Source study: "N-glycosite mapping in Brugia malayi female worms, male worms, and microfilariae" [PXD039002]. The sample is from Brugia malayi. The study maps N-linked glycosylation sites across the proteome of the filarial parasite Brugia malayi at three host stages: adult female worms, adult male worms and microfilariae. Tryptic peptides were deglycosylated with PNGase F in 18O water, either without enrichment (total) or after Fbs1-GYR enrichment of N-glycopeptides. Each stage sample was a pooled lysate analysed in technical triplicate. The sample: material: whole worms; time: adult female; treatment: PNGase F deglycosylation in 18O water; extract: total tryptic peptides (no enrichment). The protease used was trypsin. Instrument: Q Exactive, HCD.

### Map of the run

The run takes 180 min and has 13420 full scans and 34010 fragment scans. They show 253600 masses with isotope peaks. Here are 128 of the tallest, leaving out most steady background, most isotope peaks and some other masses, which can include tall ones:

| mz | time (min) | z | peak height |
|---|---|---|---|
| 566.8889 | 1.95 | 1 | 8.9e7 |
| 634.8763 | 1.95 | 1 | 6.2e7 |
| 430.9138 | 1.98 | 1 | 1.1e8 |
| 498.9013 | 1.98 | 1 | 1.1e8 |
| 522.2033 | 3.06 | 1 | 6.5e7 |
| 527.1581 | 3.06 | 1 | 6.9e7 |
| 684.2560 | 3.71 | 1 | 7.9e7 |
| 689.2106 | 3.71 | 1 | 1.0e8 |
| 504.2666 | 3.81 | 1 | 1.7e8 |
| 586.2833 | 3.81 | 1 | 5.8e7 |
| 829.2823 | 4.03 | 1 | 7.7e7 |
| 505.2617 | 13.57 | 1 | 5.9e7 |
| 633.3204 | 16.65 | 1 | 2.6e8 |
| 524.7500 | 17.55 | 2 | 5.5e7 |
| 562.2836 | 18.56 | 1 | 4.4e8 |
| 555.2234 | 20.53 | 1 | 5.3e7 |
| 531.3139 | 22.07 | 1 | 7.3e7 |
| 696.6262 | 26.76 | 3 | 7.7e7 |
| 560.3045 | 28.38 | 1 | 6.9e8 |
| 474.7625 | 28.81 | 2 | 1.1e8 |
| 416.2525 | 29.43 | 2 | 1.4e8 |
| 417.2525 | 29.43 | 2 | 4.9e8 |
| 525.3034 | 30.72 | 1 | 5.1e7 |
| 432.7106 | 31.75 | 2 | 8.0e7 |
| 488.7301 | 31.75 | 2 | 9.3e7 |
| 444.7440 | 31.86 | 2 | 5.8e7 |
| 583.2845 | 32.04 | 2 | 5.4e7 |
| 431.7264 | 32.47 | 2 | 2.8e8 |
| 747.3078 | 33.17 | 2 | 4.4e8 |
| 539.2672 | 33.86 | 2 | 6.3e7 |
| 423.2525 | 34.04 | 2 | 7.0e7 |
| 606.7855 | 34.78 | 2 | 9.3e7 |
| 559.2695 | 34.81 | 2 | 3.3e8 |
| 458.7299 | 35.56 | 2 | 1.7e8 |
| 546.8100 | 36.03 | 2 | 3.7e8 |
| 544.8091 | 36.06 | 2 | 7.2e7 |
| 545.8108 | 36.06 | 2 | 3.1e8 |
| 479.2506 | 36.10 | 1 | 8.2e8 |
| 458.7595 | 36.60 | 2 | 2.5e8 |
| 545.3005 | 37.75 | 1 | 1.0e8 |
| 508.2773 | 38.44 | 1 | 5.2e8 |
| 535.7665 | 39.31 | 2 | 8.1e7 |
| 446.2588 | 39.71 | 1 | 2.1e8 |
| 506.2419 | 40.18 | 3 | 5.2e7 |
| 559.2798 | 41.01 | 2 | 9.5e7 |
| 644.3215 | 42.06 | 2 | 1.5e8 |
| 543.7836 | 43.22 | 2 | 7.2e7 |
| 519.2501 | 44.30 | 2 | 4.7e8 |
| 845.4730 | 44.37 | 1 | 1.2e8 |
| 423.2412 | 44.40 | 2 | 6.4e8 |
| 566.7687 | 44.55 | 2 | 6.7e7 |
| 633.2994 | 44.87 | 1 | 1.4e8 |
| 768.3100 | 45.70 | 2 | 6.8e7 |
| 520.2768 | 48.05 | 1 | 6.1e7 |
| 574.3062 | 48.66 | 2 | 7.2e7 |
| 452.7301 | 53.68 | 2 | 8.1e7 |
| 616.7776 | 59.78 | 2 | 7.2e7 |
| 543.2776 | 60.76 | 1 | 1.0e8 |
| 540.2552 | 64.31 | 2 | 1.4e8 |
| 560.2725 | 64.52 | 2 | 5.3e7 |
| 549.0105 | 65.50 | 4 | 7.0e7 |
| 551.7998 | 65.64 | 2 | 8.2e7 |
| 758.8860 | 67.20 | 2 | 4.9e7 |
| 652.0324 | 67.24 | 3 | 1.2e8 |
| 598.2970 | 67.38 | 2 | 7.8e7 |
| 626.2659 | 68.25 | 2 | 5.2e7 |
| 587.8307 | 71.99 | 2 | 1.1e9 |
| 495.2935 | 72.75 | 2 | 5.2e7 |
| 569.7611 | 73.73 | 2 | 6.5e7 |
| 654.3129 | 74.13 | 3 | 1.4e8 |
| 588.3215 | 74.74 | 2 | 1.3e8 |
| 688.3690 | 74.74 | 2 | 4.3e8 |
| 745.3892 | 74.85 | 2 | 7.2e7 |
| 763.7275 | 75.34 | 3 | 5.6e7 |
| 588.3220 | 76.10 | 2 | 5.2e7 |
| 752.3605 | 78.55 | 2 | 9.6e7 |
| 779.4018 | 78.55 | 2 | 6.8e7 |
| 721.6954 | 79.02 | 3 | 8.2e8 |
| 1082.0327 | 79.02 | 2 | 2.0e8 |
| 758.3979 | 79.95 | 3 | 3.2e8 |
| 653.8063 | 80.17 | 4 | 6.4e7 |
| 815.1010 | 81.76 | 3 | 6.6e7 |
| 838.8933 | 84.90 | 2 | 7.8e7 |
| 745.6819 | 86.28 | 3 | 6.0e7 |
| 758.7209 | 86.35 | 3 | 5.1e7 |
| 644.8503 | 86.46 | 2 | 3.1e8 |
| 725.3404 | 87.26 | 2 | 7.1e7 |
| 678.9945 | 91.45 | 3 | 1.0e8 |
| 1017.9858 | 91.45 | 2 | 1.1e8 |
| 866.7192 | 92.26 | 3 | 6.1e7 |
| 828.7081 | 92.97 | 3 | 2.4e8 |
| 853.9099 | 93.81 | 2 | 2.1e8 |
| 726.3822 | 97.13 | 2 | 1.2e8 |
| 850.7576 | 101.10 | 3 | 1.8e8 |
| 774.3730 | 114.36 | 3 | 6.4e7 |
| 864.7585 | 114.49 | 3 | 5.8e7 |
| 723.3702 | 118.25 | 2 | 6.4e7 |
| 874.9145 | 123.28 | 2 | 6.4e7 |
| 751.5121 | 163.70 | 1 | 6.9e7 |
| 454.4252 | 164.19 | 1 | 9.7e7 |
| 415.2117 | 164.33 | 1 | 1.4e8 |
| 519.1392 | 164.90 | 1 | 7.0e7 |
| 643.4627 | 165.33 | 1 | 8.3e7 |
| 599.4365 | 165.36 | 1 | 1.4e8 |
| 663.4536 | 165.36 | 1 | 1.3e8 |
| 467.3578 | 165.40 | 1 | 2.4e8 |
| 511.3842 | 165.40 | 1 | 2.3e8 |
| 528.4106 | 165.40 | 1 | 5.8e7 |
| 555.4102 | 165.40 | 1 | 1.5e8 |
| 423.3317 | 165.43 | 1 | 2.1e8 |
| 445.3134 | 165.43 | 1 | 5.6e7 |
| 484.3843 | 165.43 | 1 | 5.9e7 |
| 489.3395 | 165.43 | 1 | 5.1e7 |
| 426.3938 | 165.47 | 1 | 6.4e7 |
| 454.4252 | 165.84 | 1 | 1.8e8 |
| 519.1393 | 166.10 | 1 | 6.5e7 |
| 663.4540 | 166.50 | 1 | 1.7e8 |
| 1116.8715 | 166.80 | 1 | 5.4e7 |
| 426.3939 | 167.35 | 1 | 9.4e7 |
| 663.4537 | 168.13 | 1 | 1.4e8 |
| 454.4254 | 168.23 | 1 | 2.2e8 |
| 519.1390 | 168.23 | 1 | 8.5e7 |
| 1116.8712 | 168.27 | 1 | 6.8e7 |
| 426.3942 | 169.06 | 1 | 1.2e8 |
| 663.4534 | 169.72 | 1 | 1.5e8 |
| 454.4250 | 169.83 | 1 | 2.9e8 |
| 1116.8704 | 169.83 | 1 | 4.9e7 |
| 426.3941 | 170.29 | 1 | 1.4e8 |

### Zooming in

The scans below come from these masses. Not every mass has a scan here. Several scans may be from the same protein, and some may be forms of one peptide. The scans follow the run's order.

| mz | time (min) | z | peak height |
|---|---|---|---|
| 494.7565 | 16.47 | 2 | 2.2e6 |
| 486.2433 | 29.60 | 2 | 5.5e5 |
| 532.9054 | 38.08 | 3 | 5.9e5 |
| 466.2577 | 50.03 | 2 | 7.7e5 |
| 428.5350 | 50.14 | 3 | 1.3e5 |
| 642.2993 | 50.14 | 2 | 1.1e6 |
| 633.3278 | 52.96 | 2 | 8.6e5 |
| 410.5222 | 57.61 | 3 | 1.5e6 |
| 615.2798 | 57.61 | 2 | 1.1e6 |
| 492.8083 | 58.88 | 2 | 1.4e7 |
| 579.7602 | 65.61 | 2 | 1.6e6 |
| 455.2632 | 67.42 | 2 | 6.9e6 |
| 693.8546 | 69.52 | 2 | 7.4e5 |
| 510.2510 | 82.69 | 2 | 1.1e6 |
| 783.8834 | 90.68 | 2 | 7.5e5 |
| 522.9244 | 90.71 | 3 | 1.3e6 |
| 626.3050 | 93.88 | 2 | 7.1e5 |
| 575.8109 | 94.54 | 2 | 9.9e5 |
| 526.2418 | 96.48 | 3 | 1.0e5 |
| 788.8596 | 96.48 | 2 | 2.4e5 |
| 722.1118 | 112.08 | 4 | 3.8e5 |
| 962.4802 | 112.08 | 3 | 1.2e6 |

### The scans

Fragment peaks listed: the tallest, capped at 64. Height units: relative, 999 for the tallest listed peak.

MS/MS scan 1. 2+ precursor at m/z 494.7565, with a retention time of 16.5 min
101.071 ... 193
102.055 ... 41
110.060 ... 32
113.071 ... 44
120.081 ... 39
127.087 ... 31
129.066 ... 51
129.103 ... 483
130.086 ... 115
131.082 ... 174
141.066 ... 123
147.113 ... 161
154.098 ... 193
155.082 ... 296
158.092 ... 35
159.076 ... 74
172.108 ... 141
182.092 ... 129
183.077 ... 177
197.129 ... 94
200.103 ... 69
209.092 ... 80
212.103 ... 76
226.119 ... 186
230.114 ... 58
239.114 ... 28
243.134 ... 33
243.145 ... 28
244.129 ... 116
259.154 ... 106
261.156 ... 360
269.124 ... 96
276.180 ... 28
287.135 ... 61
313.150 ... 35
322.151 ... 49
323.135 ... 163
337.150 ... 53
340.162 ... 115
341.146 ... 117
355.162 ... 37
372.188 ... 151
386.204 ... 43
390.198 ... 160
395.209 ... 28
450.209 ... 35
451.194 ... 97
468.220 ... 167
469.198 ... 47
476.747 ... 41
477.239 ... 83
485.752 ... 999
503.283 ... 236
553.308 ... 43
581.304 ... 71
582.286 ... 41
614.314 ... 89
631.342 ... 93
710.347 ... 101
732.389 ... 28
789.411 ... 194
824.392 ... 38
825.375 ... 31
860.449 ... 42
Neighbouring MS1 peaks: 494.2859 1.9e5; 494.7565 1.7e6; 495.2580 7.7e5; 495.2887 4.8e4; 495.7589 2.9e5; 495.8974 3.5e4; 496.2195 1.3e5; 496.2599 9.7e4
Labelled peaks:
y1	147.11
y2	261.16
y3	390.20
y4	503.28
y5	631.34
y6	732.39
y7	789.41
y7^2	395.21
y8	860.45
b2	200.10
y1-H2O	129.10
y1-NH3	130.09
y2-H2O	243.15
y2-NH3	244.13
y3-H2O	372.19
y5-NH3	614.31
y7-H2O^2	386.20
b2-H2O	182.09
b2-NH3	183.08
b3-H2O	239.11
b4-H2O	340.16
b4-NH3	341.15
b5-H2O	468.22
b6-H2O	581.30
b6-NH3	582.29
b7-H2O	710.35
b8-H2O	824.39
b8-NH3	825.38
a1	101.07
a2	172.11
parent-H2O^2	485.75
int(AG)	129.07
int(GT-CO)	131.08
int(GT-H2O)	141.07
int(GT)	159.08
int(TQ-H2O)	212.10
int(TQ)	230.11
int(IE)	243.13
int(GTQ-H2O)	269.12
int(GTQ)	287.14
imm. E	102.06
Hits:
  QAGTQIENK [99%]
Source protein: TEP1-F (Bma-tep-1, A0A4E9FF11)

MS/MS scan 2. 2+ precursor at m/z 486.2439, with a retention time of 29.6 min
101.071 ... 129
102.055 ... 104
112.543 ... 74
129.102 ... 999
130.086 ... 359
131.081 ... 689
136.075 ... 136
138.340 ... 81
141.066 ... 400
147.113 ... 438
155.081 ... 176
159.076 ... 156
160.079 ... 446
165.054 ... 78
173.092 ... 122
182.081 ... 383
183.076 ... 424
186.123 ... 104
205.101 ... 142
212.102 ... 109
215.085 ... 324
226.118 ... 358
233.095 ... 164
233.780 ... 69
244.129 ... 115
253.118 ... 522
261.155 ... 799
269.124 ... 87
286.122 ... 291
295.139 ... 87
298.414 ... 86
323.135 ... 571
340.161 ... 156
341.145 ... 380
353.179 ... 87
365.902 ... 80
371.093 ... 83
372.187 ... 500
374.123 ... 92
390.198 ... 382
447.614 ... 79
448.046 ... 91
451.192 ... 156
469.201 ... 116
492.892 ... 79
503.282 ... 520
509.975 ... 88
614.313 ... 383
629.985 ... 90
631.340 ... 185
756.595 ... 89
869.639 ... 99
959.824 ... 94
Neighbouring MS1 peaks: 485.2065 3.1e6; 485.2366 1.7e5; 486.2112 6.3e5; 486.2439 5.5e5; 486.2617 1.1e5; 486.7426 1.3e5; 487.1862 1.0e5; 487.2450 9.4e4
Relative to scan 1, the neutral mass is about 17.03 Da lighter. Recurring here: that scan's y1, y2, y3, y4 and y5. Shifted by that mass: scan 1's b2 to 183.08.
Labelled peaks:
y1	147.11
y2	261.16
y3	390.20
y4	503.28
y5	631.34
b2	183.08
b4	341.15
b5	469.20
y1-H2O	129.10
y1-NH3	130.09
y2-NH3	244.13
y3-H2O	372.19
y5-NH3	614.31
b4-H2O	323.14
b5-H2O	451.19
a2	155.08
a3	212.10
int(GT-CO)	131.08
int(GT-H2O)	141.07
int(GT)	159.08
imm. Q	101.07
imm. E	102.06
Hits:
  (pyro)-QAGTQIENK [99%]
Source protein: TEP1-F (Bma-tep-1, A0A4E9FF11)

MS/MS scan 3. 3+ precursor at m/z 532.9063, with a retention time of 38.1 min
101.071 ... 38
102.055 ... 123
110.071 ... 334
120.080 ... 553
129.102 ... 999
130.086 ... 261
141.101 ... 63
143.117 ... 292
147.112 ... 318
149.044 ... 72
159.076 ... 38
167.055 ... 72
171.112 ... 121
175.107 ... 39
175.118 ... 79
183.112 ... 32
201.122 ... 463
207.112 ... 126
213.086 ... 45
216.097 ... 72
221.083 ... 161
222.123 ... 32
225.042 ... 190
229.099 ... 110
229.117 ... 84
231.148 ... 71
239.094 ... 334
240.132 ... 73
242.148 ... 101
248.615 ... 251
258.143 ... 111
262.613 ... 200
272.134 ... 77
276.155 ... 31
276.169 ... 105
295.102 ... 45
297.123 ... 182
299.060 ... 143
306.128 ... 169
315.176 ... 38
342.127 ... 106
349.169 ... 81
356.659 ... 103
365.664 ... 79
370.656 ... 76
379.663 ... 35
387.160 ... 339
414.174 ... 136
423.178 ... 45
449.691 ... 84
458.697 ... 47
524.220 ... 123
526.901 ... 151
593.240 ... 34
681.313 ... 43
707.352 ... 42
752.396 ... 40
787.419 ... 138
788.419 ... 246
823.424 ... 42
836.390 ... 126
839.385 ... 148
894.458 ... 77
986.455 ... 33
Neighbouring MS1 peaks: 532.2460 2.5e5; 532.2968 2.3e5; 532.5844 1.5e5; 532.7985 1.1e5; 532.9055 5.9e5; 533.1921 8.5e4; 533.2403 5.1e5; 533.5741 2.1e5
Labelled peaks:
y1	147.11
y3	349.17
y6	681.31
y8	839.39
y9	986.46
b2	272.13
b3	387.16
b4	524.22
b4^2	262.61
b5^2	306.13
b6^2	379.66
b7^2	423.18
b8^2	458.70
y1-H2O	129.10
y1-NH3	130.09
b5-H2O	593.24
b5-H2O^2	297.12
b6-H2O^2	370.66
b7-H2O^2	414.17
b8-H2O^2	449.69
parent-H2O^3	526.90
imm. Q	101.07
imm. H	110.07
imm. F	120.08
Hits:
  RDDHSFSAFGQSDK [99%]
Source protein: TEP1-F (Bma-tep-1, A0A4E9FF11)

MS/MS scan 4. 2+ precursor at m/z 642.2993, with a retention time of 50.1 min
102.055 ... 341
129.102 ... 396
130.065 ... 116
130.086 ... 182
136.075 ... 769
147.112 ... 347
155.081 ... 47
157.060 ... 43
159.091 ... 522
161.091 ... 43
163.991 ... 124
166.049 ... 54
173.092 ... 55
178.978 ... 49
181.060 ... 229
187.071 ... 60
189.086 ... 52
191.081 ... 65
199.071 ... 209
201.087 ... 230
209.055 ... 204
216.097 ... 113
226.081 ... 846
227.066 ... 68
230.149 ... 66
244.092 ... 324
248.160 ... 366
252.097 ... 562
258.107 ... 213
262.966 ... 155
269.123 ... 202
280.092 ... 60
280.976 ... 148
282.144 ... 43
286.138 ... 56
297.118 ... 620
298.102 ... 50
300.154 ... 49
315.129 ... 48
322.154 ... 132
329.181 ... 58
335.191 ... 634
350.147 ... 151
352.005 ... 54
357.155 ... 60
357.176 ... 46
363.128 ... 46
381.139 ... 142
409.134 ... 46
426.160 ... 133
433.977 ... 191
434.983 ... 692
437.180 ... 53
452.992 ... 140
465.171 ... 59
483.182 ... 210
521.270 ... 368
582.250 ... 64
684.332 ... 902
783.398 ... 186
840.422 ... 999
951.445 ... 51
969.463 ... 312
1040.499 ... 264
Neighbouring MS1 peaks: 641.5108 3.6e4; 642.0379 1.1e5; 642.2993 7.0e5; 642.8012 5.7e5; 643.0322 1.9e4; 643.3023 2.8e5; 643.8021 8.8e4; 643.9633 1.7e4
Labelled peaks:
y1	147.11
y2	248.16
y3	335.19
y4	521.27
y5	684.33
y6	783.40
y7	840.42
y8	969.46
y9	1040.50
b2	244.09
b3	315.13
y1-H2O	129.10
y1-NH3	130.09
y2-H2O	230.15
y8-H2O	951.45
b2-H2O	226.08
b2-NH3	227.07
b3-H2O	297.12
b3-NH3	298.10
b4-H2O	426.16
b5-H2O	483.18
b6-H2O	582.25
a1	102.06
a2	216.10
int(ST-CO)	161.09
int(AE-CO)	173.09
int(EG)	187.07
int(ST)	189.09
int(AE)	201.09
int(AEG)	258.11
int(EGV)	286.14
int(YW-CO)	322.15
int(YW)	350.15
int(AEGV)	357.18
int(YWS)	437.18
imm. Y	136.08
imm. W	159.09
Hits:
  ENAEGVYWSTK [99%]
Source protein: TEP1-F (Bma-tep-1, A0A4E9FF11)

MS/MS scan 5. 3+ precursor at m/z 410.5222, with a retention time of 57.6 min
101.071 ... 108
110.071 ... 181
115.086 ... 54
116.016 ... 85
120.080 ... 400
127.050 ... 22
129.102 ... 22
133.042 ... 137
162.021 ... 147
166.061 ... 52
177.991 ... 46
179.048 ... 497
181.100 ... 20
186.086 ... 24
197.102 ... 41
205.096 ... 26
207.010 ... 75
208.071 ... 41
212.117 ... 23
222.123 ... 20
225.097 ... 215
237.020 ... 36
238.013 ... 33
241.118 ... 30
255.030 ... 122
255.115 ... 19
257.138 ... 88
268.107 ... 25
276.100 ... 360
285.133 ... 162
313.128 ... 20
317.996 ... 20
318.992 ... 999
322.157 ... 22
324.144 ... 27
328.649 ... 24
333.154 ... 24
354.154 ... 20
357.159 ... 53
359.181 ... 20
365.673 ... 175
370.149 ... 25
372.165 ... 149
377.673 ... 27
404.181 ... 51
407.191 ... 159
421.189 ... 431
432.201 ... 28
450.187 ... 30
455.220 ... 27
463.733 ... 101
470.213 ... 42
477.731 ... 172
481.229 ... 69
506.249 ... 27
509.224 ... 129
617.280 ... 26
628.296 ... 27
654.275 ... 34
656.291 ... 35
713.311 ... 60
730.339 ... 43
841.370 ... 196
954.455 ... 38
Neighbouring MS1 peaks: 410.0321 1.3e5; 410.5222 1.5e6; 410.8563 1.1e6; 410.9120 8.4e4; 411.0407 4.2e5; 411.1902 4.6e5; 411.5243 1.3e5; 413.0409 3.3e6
Labelled peaks:
y1	179.05
y2	276.10
b2	225.10
b3	372.17
b4	509.22
b4^2	255.12
b5	656.29
b5^2	328.65
b6	713.31
b6^2	357.16
b7	841.37
b7^2	421.19
b8	954.46
b8^2	477.73
b3-H2O	354.15
a2	197.10
a4	481.23
a5	628.30
int(GQ)	186.09
int(FG)	205.10
int(HF-CO)	257.14
int(HF)	285.13
int(FGQ)	333.15
int(FHF)	432.20
int(HFGQ)	470.21
imm. Q	101.07
imm. H	110.07
imm. F	120.08
imm. C(cam)	133.04
Hits:
  SHFHFGQLPC(cam) [99%]
Source protein: Glutathione S-transferase (Bma-gst-1, A0A0H5S7P0)

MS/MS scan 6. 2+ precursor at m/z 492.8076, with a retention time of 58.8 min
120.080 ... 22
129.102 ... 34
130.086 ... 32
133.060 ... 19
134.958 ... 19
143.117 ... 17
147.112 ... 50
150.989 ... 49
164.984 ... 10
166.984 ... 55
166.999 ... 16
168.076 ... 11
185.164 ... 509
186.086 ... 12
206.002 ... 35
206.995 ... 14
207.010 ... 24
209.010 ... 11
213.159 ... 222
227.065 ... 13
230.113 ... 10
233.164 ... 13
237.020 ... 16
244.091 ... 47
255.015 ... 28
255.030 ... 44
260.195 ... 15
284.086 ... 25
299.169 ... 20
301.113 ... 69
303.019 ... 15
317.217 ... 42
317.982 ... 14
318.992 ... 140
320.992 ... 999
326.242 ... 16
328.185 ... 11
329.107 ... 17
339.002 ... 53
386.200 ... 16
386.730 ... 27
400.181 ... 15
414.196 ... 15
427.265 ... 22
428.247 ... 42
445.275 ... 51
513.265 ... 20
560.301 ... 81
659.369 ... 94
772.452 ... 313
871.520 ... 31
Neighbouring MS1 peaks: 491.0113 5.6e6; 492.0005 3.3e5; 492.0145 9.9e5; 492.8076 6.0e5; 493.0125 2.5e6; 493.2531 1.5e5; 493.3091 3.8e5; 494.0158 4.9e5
Labelled peaks:
y1	147.11
y2	260.20
y3	317.22
y4	445.28
y5	560.30
y6	659.37
y7	772.45
y7^2	386.73
y8	871.52
b2	213.16
b3	326.24
y1-H2O	129.10
y1-NH3	130.09
y4-H2O	427.27
y4-NH3	428.25
a2	185.16
int(QG)	186.09
int(DQ)	244.09
int(QGI)	299.17
int(DQG)	301.11
int(LVD)	328.19
int(VDQG)	400.18
int(DQGI)	414.20
Hits:
  LVLVDQGIK [99%]
Source protein: Glutathione S-transferase (Bma-gst-1, A0A0H5S7P0)

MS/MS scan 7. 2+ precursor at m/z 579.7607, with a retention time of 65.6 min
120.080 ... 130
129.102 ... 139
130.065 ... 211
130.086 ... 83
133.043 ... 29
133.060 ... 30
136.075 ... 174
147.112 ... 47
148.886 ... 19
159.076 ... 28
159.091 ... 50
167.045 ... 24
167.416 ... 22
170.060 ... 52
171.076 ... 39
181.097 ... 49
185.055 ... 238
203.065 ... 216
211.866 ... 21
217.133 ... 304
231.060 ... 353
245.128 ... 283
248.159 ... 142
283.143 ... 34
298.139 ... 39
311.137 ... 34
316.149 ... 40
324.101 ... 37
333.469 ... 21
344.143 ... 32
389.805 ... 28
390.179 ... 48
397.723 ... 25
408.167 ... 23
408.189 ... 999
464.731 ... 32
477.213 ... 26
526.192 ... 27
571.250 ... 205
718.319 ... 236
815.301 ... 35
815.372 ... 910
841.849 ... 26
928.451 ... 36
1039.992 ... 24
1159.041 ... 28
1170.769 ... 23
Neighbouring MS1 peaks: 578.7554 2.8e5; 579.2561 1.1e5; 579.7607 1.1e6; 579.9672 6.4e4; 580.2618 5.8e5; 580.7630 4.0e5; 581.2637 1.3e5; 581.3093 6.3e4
Labelled peaks:
y1	147.11
y2	248.16
y3	408.19
y4	571.25
y5	718.32
y6	815.37
y7	928.45
y7^2	464.73
b2	231.06
b3	344.14
y1-H2O	129.10
y1-NH3	130.09
y3-H2O	390.18
a2	203.07
a3	316.15
int(PF-CO)	217.13
int(PF)	245.13
int(FY-CO)	283.14
int(FY)	311.14
int(YC(cam))	324.10
imm. F	120.08
imm. C(cam)	133.04
imm. Y	136.08
Hits:
  DDLPFYC(cam)TK [99%]
Source protein: TEP1-F (Bma-tep-1, A0A4E9FF11)

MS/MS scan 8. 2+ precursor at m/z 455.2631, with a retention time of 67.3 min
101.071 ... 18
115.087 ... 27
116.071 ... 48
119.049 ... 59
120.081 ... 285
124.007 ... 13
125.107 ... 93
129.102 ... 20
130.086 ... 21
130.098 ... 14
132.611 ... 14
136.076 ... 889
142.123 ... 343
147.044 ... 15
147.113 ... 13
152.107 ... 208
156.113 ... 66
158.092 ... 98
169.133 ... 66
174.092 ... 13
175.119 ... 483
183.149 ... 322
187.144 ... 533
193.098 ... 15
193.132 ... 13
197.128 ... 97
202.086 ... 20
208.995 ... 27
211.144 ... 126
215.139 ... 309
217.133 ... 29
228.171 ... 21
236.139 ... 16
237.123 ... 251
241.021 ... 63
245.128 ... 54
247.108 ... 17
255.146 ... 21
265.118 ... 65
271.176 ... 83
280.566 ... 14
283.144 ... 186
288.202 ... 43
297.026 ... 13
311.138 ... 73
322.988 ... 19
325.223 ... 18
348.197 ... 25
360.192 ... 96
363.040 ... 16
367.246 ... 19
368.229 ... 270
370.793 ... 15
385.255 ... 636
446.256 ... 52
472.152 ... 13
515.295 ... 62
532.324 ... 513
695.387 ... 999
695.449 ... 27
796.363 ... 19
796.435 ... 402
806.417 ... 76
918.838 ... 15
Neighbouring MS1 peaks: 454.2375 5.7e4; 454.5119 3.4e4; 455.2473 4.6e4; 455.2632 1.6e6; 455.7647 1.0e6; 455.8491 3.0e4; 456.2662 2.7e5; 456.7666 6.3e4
Labelled peaks:
y1	175.12
y2	288.20
y3	385.26
y4	532.32
y5	695.39
y5^2	348.20
y6	796.44
b2	215.14
y1-NH3	158.09
y2-NH3	271.18
y3-H2O	367.25
y3-NH3	368.23
y4-NH3	515.30
b2-H2O	197.13
b3-H2O	360.19
a2	187.14
parent-H2O^2	446.26
int(PI-CO)	183.15
int(PI)	211.14
int(FP-CO)	217.13
int(TY-CO)	237.12
int(FP)	245.13
int(TY-H2O)	247.11
int(TY)	265.12
int(YF-CO)	283.14
int(YF)	311.14
imm. F	120.08
imm. Y	136.08
Hits:
  LTYFPIR [99%]
Source protein: Glutathione S-transferase (Bma-gst-1, A0A0H5S7P0)

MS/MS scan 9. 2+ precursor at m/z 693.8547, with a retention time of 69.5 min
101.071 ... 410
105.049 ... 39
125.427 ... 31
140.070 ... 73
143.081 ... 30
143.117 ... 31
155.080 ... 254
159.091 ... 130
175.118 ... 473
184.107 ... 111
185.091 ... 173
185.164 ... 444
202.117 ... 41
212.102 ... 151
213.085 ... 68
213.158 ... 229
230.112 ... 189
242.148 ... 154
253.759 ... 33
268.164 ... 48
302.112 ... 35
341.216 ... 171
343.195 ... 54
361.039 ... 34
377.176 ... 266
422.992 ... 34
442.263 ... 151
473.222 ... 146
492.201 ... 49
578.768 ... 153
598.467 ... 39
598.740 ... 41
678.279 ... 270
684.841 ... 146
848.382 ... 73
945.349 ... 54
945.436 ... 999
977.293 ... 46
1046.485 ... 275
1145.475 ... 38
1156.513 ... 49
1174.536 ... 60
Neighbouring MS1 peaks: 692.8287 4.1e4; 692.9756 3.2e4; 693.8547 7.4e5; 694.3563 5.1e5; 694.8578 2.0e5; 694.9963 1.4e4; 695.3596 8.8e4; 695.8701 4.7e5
Labelled peaks:
y1	175.12
y3	377.18
y4	492.20
y5	678.28
y7	848.38
y8	945.44
y8^2	473.22
y9	1046.49
y10	1174.54
b2	213.16
b3	341.22
b4	442.26
y10-H2O^2	578.77
a2	185.16
parent-H2O^2	684.84
int(PG)	155.08
int(QT-CO)	202.12
int(QT-H2O)	212.10
int(QT)	230.11
int(LQ)	242.15
int(PGL)	268.16
int(WD)	302.11
int(LQT)	343.20
imm. Q	101.07
imm. W	159.09
Hits:
  VLQTPGLWDSDR [99%]
Source protein: small monomeric GTPase (Bma-rab-18, A0A1I9G785)

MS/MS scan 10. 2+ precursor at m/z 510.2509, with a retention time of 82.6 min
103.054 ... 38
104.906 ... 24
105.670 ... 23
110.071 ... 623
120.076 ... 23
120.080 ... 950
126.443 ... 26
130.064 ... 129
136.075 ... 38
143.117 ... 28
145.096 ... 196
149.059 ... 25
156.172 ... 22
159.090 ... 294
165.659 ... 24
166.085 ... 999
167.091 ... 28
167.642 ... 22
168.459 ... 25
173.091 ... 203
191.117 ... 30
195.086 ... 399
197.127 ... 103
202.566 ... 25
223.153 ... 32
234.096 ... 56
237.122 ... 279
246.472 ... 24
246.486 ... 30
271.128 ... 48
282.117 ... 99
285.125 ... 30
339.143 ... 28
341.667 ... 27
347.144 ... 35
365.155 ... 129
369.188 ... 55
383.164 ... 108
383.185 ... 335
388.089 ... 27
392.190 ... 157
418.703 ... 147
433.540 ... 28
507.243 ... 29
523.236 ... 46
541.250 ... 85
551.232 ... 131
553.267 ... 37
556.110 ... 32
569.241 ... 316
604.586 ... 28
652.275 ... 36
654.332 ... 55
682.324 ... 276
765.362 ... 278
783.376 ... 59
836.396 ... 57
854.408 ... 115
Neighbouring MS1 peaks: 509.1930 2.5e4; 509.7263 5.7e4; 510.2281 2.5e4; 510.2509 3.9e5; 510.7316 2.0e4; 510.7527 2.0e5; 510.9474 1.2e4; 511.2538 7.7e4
Labelled peaks:
y1	166.09
y2	237.12
b2	195.09
b3	282.12
b4	383.16
b5	569.24
b5^2	285.13
b6	682.32
b6^2	341.67
b7	783.38
b7^2	392.19
b8	854.41
b4-H2O	365.16
b5-H2O	551.23
b7-H2O	765.36
b7-H2O^2	383.19
b8-H2O	836.40
b8-H2O^2	418.70
a2	167.09
a5	541.25
a6	654.33
int(TA-CO)	145.10
int(TA)	173.09
imm. H	110.07
imm. F	120.08
imm. W	159.09
Hits:
  HGSTWLTAF [99%]
Source protein: TEP1-F (Bma-tep-1, A0A4E9FF11)

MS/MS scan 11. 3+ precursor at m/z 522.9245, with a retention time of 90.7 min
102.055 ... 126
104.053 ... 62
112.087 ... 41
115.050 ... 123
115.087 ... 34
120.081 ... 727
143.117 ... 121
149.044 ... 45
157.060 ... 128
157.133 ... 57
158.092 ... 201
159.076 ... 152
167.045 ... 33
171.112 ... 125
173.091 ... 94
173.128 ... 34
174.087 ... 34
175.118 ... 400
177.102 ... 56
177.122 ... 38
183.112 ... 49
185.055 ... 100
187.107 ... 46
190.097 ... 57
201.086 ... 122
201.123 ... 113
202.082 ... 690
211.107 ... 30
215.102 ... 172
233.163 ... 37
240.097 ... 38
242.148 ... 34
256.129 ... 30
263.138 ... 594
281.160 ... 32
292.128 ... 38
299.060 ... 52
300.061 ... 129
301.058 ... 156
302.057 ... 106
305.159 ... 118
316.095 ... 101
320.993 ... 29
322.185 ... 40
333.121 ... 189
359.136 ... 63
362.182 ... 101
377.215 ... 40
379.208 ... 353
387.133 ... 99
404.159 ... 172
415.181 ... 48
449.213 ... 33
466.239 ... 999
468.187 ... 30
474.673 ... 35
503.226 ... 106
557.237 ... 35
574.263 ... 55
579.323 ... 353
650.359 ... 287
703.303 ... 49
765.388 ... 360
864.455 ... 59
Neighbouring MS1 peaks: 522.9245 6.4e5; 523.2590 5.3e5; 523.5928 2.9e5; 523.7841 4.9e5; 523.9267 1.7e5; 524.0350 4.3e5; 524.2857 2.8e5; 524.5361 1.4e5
Labelled peaks:
y1	175.12
y2	322.19
y3	379.21
y4	466.24
y5	579.32
y6	650.36
y7	765.39
y8	864.46
b2	202.08
b3	333.12
b4	404.16
b5	503.23
b6	574.26
b7	703.30
y1-NH3	158.09
y2-NH3	305.16
y3-NH3	362.18
y4-NH3	449.21
y5-H2O^2	281.16
b2-NH3	185.06
b3-NH3	316.10
b4-NH3	387.13
b6-NH3	557.24
a2	174.09
int(AV-CO)	143.12
int(AV)	171.11
int(AE-CO)	173.09
int(LS-CO)	173.13
int(LS-H2O)	183.11
int(VD-CO)	187.11
int(AE)	201.09
int(LS)	201.12
int(VD)	215.10
int(AVA)	242.15
int(SGF)	292.13
int(AEVD)	415.18
imm. E	102.06
imm. M	104.05
imm. R-NH3	112.09
imm. F	120.08
Hits:
  SNMAVAEVDALSGFR [99%]
Source protein: TEP1-F (Bma-tep-1, A0A4E9FF11)

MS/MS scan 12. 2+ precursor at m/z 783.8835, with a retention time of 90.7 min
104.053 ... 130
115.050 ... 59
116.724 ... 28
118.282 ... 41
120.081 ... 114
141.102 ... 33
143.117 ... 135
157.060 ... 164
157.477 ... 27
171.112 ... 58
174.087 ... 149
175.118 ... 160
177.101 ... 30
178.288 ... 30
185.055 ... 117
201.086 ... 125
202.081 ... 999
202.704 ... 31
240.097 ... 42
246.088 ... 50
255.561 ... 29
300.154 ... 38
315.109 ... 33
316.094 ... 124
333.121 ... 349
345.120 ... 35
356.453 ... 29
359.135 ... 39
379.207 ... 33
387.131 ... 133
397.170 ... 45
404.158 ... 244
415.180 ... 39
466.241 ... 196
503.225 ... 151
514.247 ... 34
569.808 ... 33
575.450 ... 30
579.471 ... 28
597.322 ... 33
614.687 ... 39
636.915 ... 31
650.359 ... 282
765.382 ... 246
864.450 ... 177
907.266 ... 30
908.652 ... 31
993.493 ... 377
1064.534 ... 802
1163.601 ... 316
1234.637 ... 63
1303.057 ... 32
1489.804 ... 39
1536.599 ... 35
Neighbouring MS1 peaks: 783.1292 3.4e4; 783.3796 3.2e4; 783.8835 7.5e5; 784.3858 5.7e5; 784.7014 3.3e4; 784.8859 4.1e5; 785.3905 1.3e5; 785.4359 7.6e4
The same neutral mass as scan 11, at another charge and at about the same time. The peaks in common include scan 11's b4, b5, y1, y3, y4, y6, y7 and y8.
Labelled peaks:
y1	175.12
y3	379.21
y4	466.24
y6	650.36
y7	765.38
y8	864.45
y9	993.49
y10	1064.53
y11	1163.60
y12	1234.64
b2	202.08
b3	333.12
b4	404.16
b5	503.23
b2-NH3	185.06
b3-H2O	315.11
b3-NH3	316.09
b4-NH3	387.13
a2	174.09
int(AV-CO)	143.12
int(AV)	171.11
int(AE)	201.09
int(NM)	246.09
int(VAE)	300.15
int(AEVD)	415.18
imm. M	104.05
imm. F	120.08
Hits:
  SNMAVAEVDALSGFR [99%]
Source protein: TEP1-F (Bma-tep-1, A0A4E9FF11)

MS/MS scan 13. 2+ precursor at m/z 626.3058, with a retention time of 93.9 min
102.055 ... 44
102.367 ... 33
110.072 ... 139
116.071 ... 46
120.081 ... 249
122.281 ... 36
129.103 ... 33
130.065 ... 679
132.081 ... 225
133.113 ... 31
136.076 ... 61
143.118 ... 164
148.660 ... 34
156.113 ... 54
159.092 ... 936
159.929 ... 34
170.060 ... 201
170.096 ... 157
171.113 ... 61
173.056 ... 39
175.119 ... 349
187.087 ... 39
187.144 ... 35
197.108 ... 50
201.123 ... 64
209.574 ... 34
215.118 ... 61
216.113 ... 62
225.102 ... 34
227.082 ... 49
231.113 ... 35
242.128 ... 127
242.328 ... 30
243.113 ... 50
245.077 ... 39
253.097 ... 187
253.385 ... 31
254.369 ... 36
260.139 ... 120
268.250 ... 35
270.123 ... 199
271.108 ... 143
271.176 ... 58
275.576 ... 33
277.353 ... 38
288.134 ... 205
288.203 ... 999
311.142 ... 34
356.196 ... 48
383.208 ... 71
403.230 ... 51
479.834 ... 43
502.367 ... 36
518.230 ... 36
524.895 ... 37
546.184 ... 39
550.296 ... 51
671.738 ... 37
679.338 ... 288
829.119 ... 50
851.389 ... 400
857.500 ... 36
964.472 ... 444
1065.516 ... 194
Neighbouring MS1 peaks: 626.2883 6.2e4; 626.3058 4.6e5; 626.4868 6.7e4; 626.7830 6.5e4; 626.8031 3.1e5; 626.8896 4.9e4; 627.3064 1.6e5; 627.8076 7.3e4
Labelled peaks:
y1	175.12
y2	288.20
y3	403.23
y4	550.30
y5	679.34
y7	851.39
y8	964.47
y9	1065.52
b2	288.13
y2-NH3	271.18
b2-H2O	270.12
b3-H2O	383.21
a2	260.14
int(LG-CO)	143.12
int(LG)	171.11
int(GD)	173.06
int(DE)	245.08
imm. E	102.06
imm. F	120.08
imm. W	159.09
Hits:
  WTLGDEFDIR [99%]
Source protein: Galectin (Bm2916, A0A0K0J811)

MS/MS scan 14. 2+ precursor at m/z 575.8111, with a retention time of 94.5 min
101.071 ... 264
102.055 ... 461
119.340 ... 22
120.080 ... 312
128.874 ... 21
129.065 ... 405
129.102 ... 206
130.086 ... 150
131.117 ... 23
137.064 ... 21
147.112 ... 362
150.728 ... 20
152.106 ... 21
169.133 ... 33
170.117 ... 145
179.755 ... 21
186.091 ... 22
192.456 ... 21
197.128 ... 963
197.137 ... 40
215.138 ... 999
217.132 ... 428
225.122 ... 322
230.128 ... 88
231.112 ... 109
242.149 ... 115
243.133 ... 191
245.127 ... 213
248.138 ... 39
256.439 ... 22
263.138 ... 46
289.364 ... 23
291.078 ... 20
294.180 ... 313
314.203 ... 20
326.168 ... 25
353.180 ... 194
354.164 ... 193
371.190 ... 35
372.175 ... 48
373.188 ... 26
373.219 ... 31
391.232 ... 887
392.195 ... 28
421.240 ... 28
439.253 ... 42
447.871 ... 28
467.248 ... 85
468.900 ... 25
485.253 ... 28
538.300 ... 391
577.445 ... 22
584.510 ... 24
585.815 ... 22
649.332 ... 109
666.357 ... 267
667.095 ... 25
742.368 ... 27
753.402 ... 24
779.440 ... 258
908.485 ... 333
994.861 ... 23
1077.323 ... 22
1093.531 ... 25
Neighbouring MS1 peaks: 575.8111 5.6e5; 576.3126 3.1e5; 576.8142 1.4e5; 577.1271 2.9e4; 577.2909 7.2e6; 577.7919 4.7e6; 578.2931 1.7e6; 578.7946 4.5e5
Labelled peaks:
y1	147.11
y2	294.18
y3	391.23
y4	538.30
y5	666.36
y6	779.44
y7	908.49
b2	243.13
b3	372.18
b4	485.25
y1-H2O	129.10
y1-NH3	130.09
y3-H2O	373.22
y5-NH3	649.33
b2-H2O	225.12
b3-H2O	354.16
b4-H2O	467.25
b6-H2O	742.37
a1	102.06
a2	215.14
int(FP-CO)	217.13
int(IQ)	242.15
int(FP)	245.13
int(EIQ-H2O)	353.18
int(EIQ)	371.19
int(QFP)	373.19
int(FPF)	392.20
imm. Q	101.07
imm. F	120.08
Hits:
  EIEIQFPFK [99%]
Source protein: Galectin (Bm2916, A0A0K0J811)

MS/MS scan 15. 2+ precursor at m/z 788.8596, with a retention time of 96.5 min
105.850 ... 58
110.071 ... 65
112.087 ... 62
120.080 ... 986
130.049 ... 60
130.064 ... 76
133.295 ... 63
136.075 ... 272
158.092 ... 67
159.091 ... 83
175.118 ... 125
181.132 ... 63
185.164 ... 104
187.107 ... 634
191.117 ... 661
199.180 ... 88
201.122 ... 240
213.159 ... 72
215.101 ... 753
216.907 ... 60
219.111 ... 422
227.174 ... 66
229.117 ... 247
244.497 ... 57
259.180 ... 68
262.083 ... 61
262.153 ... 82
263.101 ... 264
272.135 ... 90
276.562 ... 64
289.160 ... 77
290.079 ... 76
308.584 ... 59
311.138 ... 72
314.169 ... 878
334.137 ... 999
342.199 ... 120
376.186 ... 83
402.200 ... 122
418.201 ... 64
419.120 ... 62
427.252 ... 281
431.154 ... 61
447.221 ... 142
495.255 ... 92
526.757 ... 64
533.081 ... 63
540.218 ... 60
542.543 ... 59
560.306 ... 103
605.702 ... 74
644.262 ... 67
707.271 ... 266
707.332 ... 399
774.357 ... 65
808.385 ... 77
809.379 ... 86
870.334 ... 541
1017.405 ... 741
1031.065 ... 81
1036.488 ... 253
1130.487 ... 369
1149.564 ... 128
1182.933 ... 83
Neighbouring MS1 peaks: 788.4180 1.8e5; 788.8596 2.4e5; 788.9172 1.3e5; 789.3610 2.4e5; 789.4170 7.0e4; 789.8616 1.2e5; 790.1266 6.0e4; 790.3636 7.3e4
Labelled peaks:
y1	175.12
y2	289.16
y3	418.20
y5	707.27
y6	870.33
y7	1017.41
y8	1130.49
b2	219.11
b3	334.14
b4	447.22
b5	560.31
y1-NH3	158.09
y2-NH3	272.14
a2	191.12
int(LL-CO)	199.18
int(DL-CO)	201.12
int(LL)	227.17
int(DL)	229.12
int(C(cam)E-CO)	262.08
int(FD)	263.10
int(C(cam)E)	290.08
int(FY)	311.14
int(DLL)	342.20
int(FDL)	376.19
int(C(cam)EE)	419.12
imm. R-NH3	112.09
imm. F	120.08
imm. Y	136.08
Hits:
  AFDLLFYC(cam)EENR [99%]
Source protein: Galectin (Bm2916, A0A0K0J811)

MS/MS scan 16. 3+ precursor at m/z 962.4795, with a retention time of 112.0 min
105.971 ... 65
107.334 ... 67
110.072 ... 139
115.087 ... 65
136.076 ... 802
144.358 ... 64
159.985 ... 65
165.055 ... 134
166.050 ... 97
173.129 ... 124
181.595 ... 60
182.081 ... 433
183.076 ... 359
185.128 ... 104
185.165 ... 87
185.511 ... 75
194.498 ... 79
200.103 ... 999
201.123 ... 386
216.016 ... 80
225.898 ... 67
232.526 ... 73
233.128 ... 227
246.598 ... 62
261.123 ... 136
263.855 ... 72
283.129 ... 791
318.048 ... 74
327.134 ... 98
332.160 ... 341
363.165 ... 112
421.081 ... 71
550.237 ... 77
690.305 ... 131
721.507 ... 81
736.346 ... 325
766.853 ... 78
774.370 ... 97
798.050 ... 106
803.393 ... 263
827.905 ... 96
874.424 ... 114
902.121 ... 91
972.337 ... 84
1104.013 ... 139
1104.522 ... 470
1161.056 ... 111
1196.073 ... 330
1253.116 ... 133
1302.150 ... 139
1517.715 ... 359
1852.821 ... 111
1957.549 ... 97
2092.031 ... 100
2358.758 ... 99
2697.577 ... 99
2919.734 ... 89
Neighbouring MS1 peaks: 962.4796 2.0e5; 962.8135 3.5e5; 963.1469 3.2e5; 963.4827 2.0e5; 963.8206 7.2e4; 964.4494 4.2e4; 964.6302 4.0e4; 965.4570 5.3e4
Labelled peaks:
y1	182.08
y2	283.13
b2	200.10
b3	363.17
b12	1517.72
b18^2	1104.01
b20^2	1196.07
b22^2	1302.15
y21-H2O^2	1253.12
b2-NH3	183.08
int(VT-CO)	173.13
int(AL)	185.13
int(VT)	201.12
int(PY-CO)	233.13
int(PY)	261.12
int(YY)	327.13
int(PYA)	332.16
imm. H	110.07
imm. Y	136.08
Hits:
  AQYYLEQHLEEIKDDPYALAIVTY [90%]
Source protein: TEP1-F (Bma-tep-1, A0A4E9FF11)

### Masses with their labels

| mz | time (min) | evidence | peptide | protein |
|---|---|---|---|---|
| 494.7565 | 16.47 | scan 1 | QAGTQIENK | Bma-tep-1 |
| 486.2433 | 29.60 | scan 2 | (pyro)-QAGTQIENK | Bma-tep-1 |
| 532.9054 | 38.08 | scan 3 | RDDHSFSAFGQSDK | Bma-tep-1 |
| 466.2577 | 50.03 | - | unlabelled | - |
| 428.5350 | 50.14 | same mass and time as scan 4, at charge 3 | ENAEGVYWSTK | Bma-tep-1 |
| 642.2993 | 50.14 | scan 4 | ENAEGVYWSTK | Bma-tep-1 |
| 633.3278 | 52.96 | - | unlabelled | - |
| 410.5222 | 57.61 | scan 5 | SHFHFGQLPC(cam) | Bma-gst-1 |
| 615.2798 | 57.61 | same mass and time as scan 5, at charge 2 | SHFHFGQLPC(cam) | Bma-gst-1 |
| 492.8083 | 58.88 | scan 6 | LVLVDQGIK | Bma-gst-1 |
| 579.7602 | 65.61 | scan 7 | DDLPFYC(cam)TK | Bma-tep-1 |
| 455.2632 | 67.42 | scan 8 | LTYFPIR | Bma-gst-1 |
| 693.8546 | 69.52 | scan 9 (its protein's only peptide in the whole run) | VLQTPGLWDSDR | Bma-rab-18 (rests on one peptide) |
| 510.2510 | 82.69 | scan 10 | HGSTWLTAF | Bma-tep-1 |
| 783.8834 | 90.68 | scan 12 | SNMAVAEVDALSGFR | Bma-tep-1 |
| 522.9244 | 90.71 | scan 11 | SNMAVAEVDALSGFR | Bma-tep-1 |
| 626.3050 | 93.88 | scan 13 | WTLGDEFDIR | Galectin (A0A0K0J811) |
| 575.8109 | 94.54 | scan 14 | EIEIQFPFK | Galectin (A0A0K0J811) |
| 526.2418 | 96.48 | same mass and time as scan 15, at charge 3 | AFDLLFYC(cam)EENR | Galectin (A0A0K0J811) |
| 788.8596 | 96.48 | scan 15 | AFDLLFYC(cam)EENR | Galectin (A0A0K0J811) |
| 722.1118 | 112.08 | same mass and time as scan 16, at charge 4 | AQYYLEQHLEEIKDDPYALAIVTY | Bma-tep-1 |
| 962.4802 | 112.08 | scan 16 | AQYYLEQHLEEIKDDPYALAIVTY | Bma-tep-1 |

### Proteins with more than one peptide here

- Scans 1, 2, 3, 4, 7, 10, 11, 12 and 16: 7 peptides of TEP1-F (Bma-tep-1, A0A4E9FF11). These scans cover residues 1056-1064, 1081-1103, 1180-1203, 1226-1236, 1380-1388 and 1414-1428 of its 1530 residues.
- Scans 5, 6 and 8: 3 peptides of Glutathione S-transferase (Bma-gst-1, A0A0H5S7P0). These scans cover residues 5-11, 19-27 and 43-52 of its 208 residues.
- Scans 13, 14 and 15: 3 peptides of Galectin (Bm2916, A0A0K0J811). These scans cover residues 115-124, 244-252 and 256-267 of its 306 residues.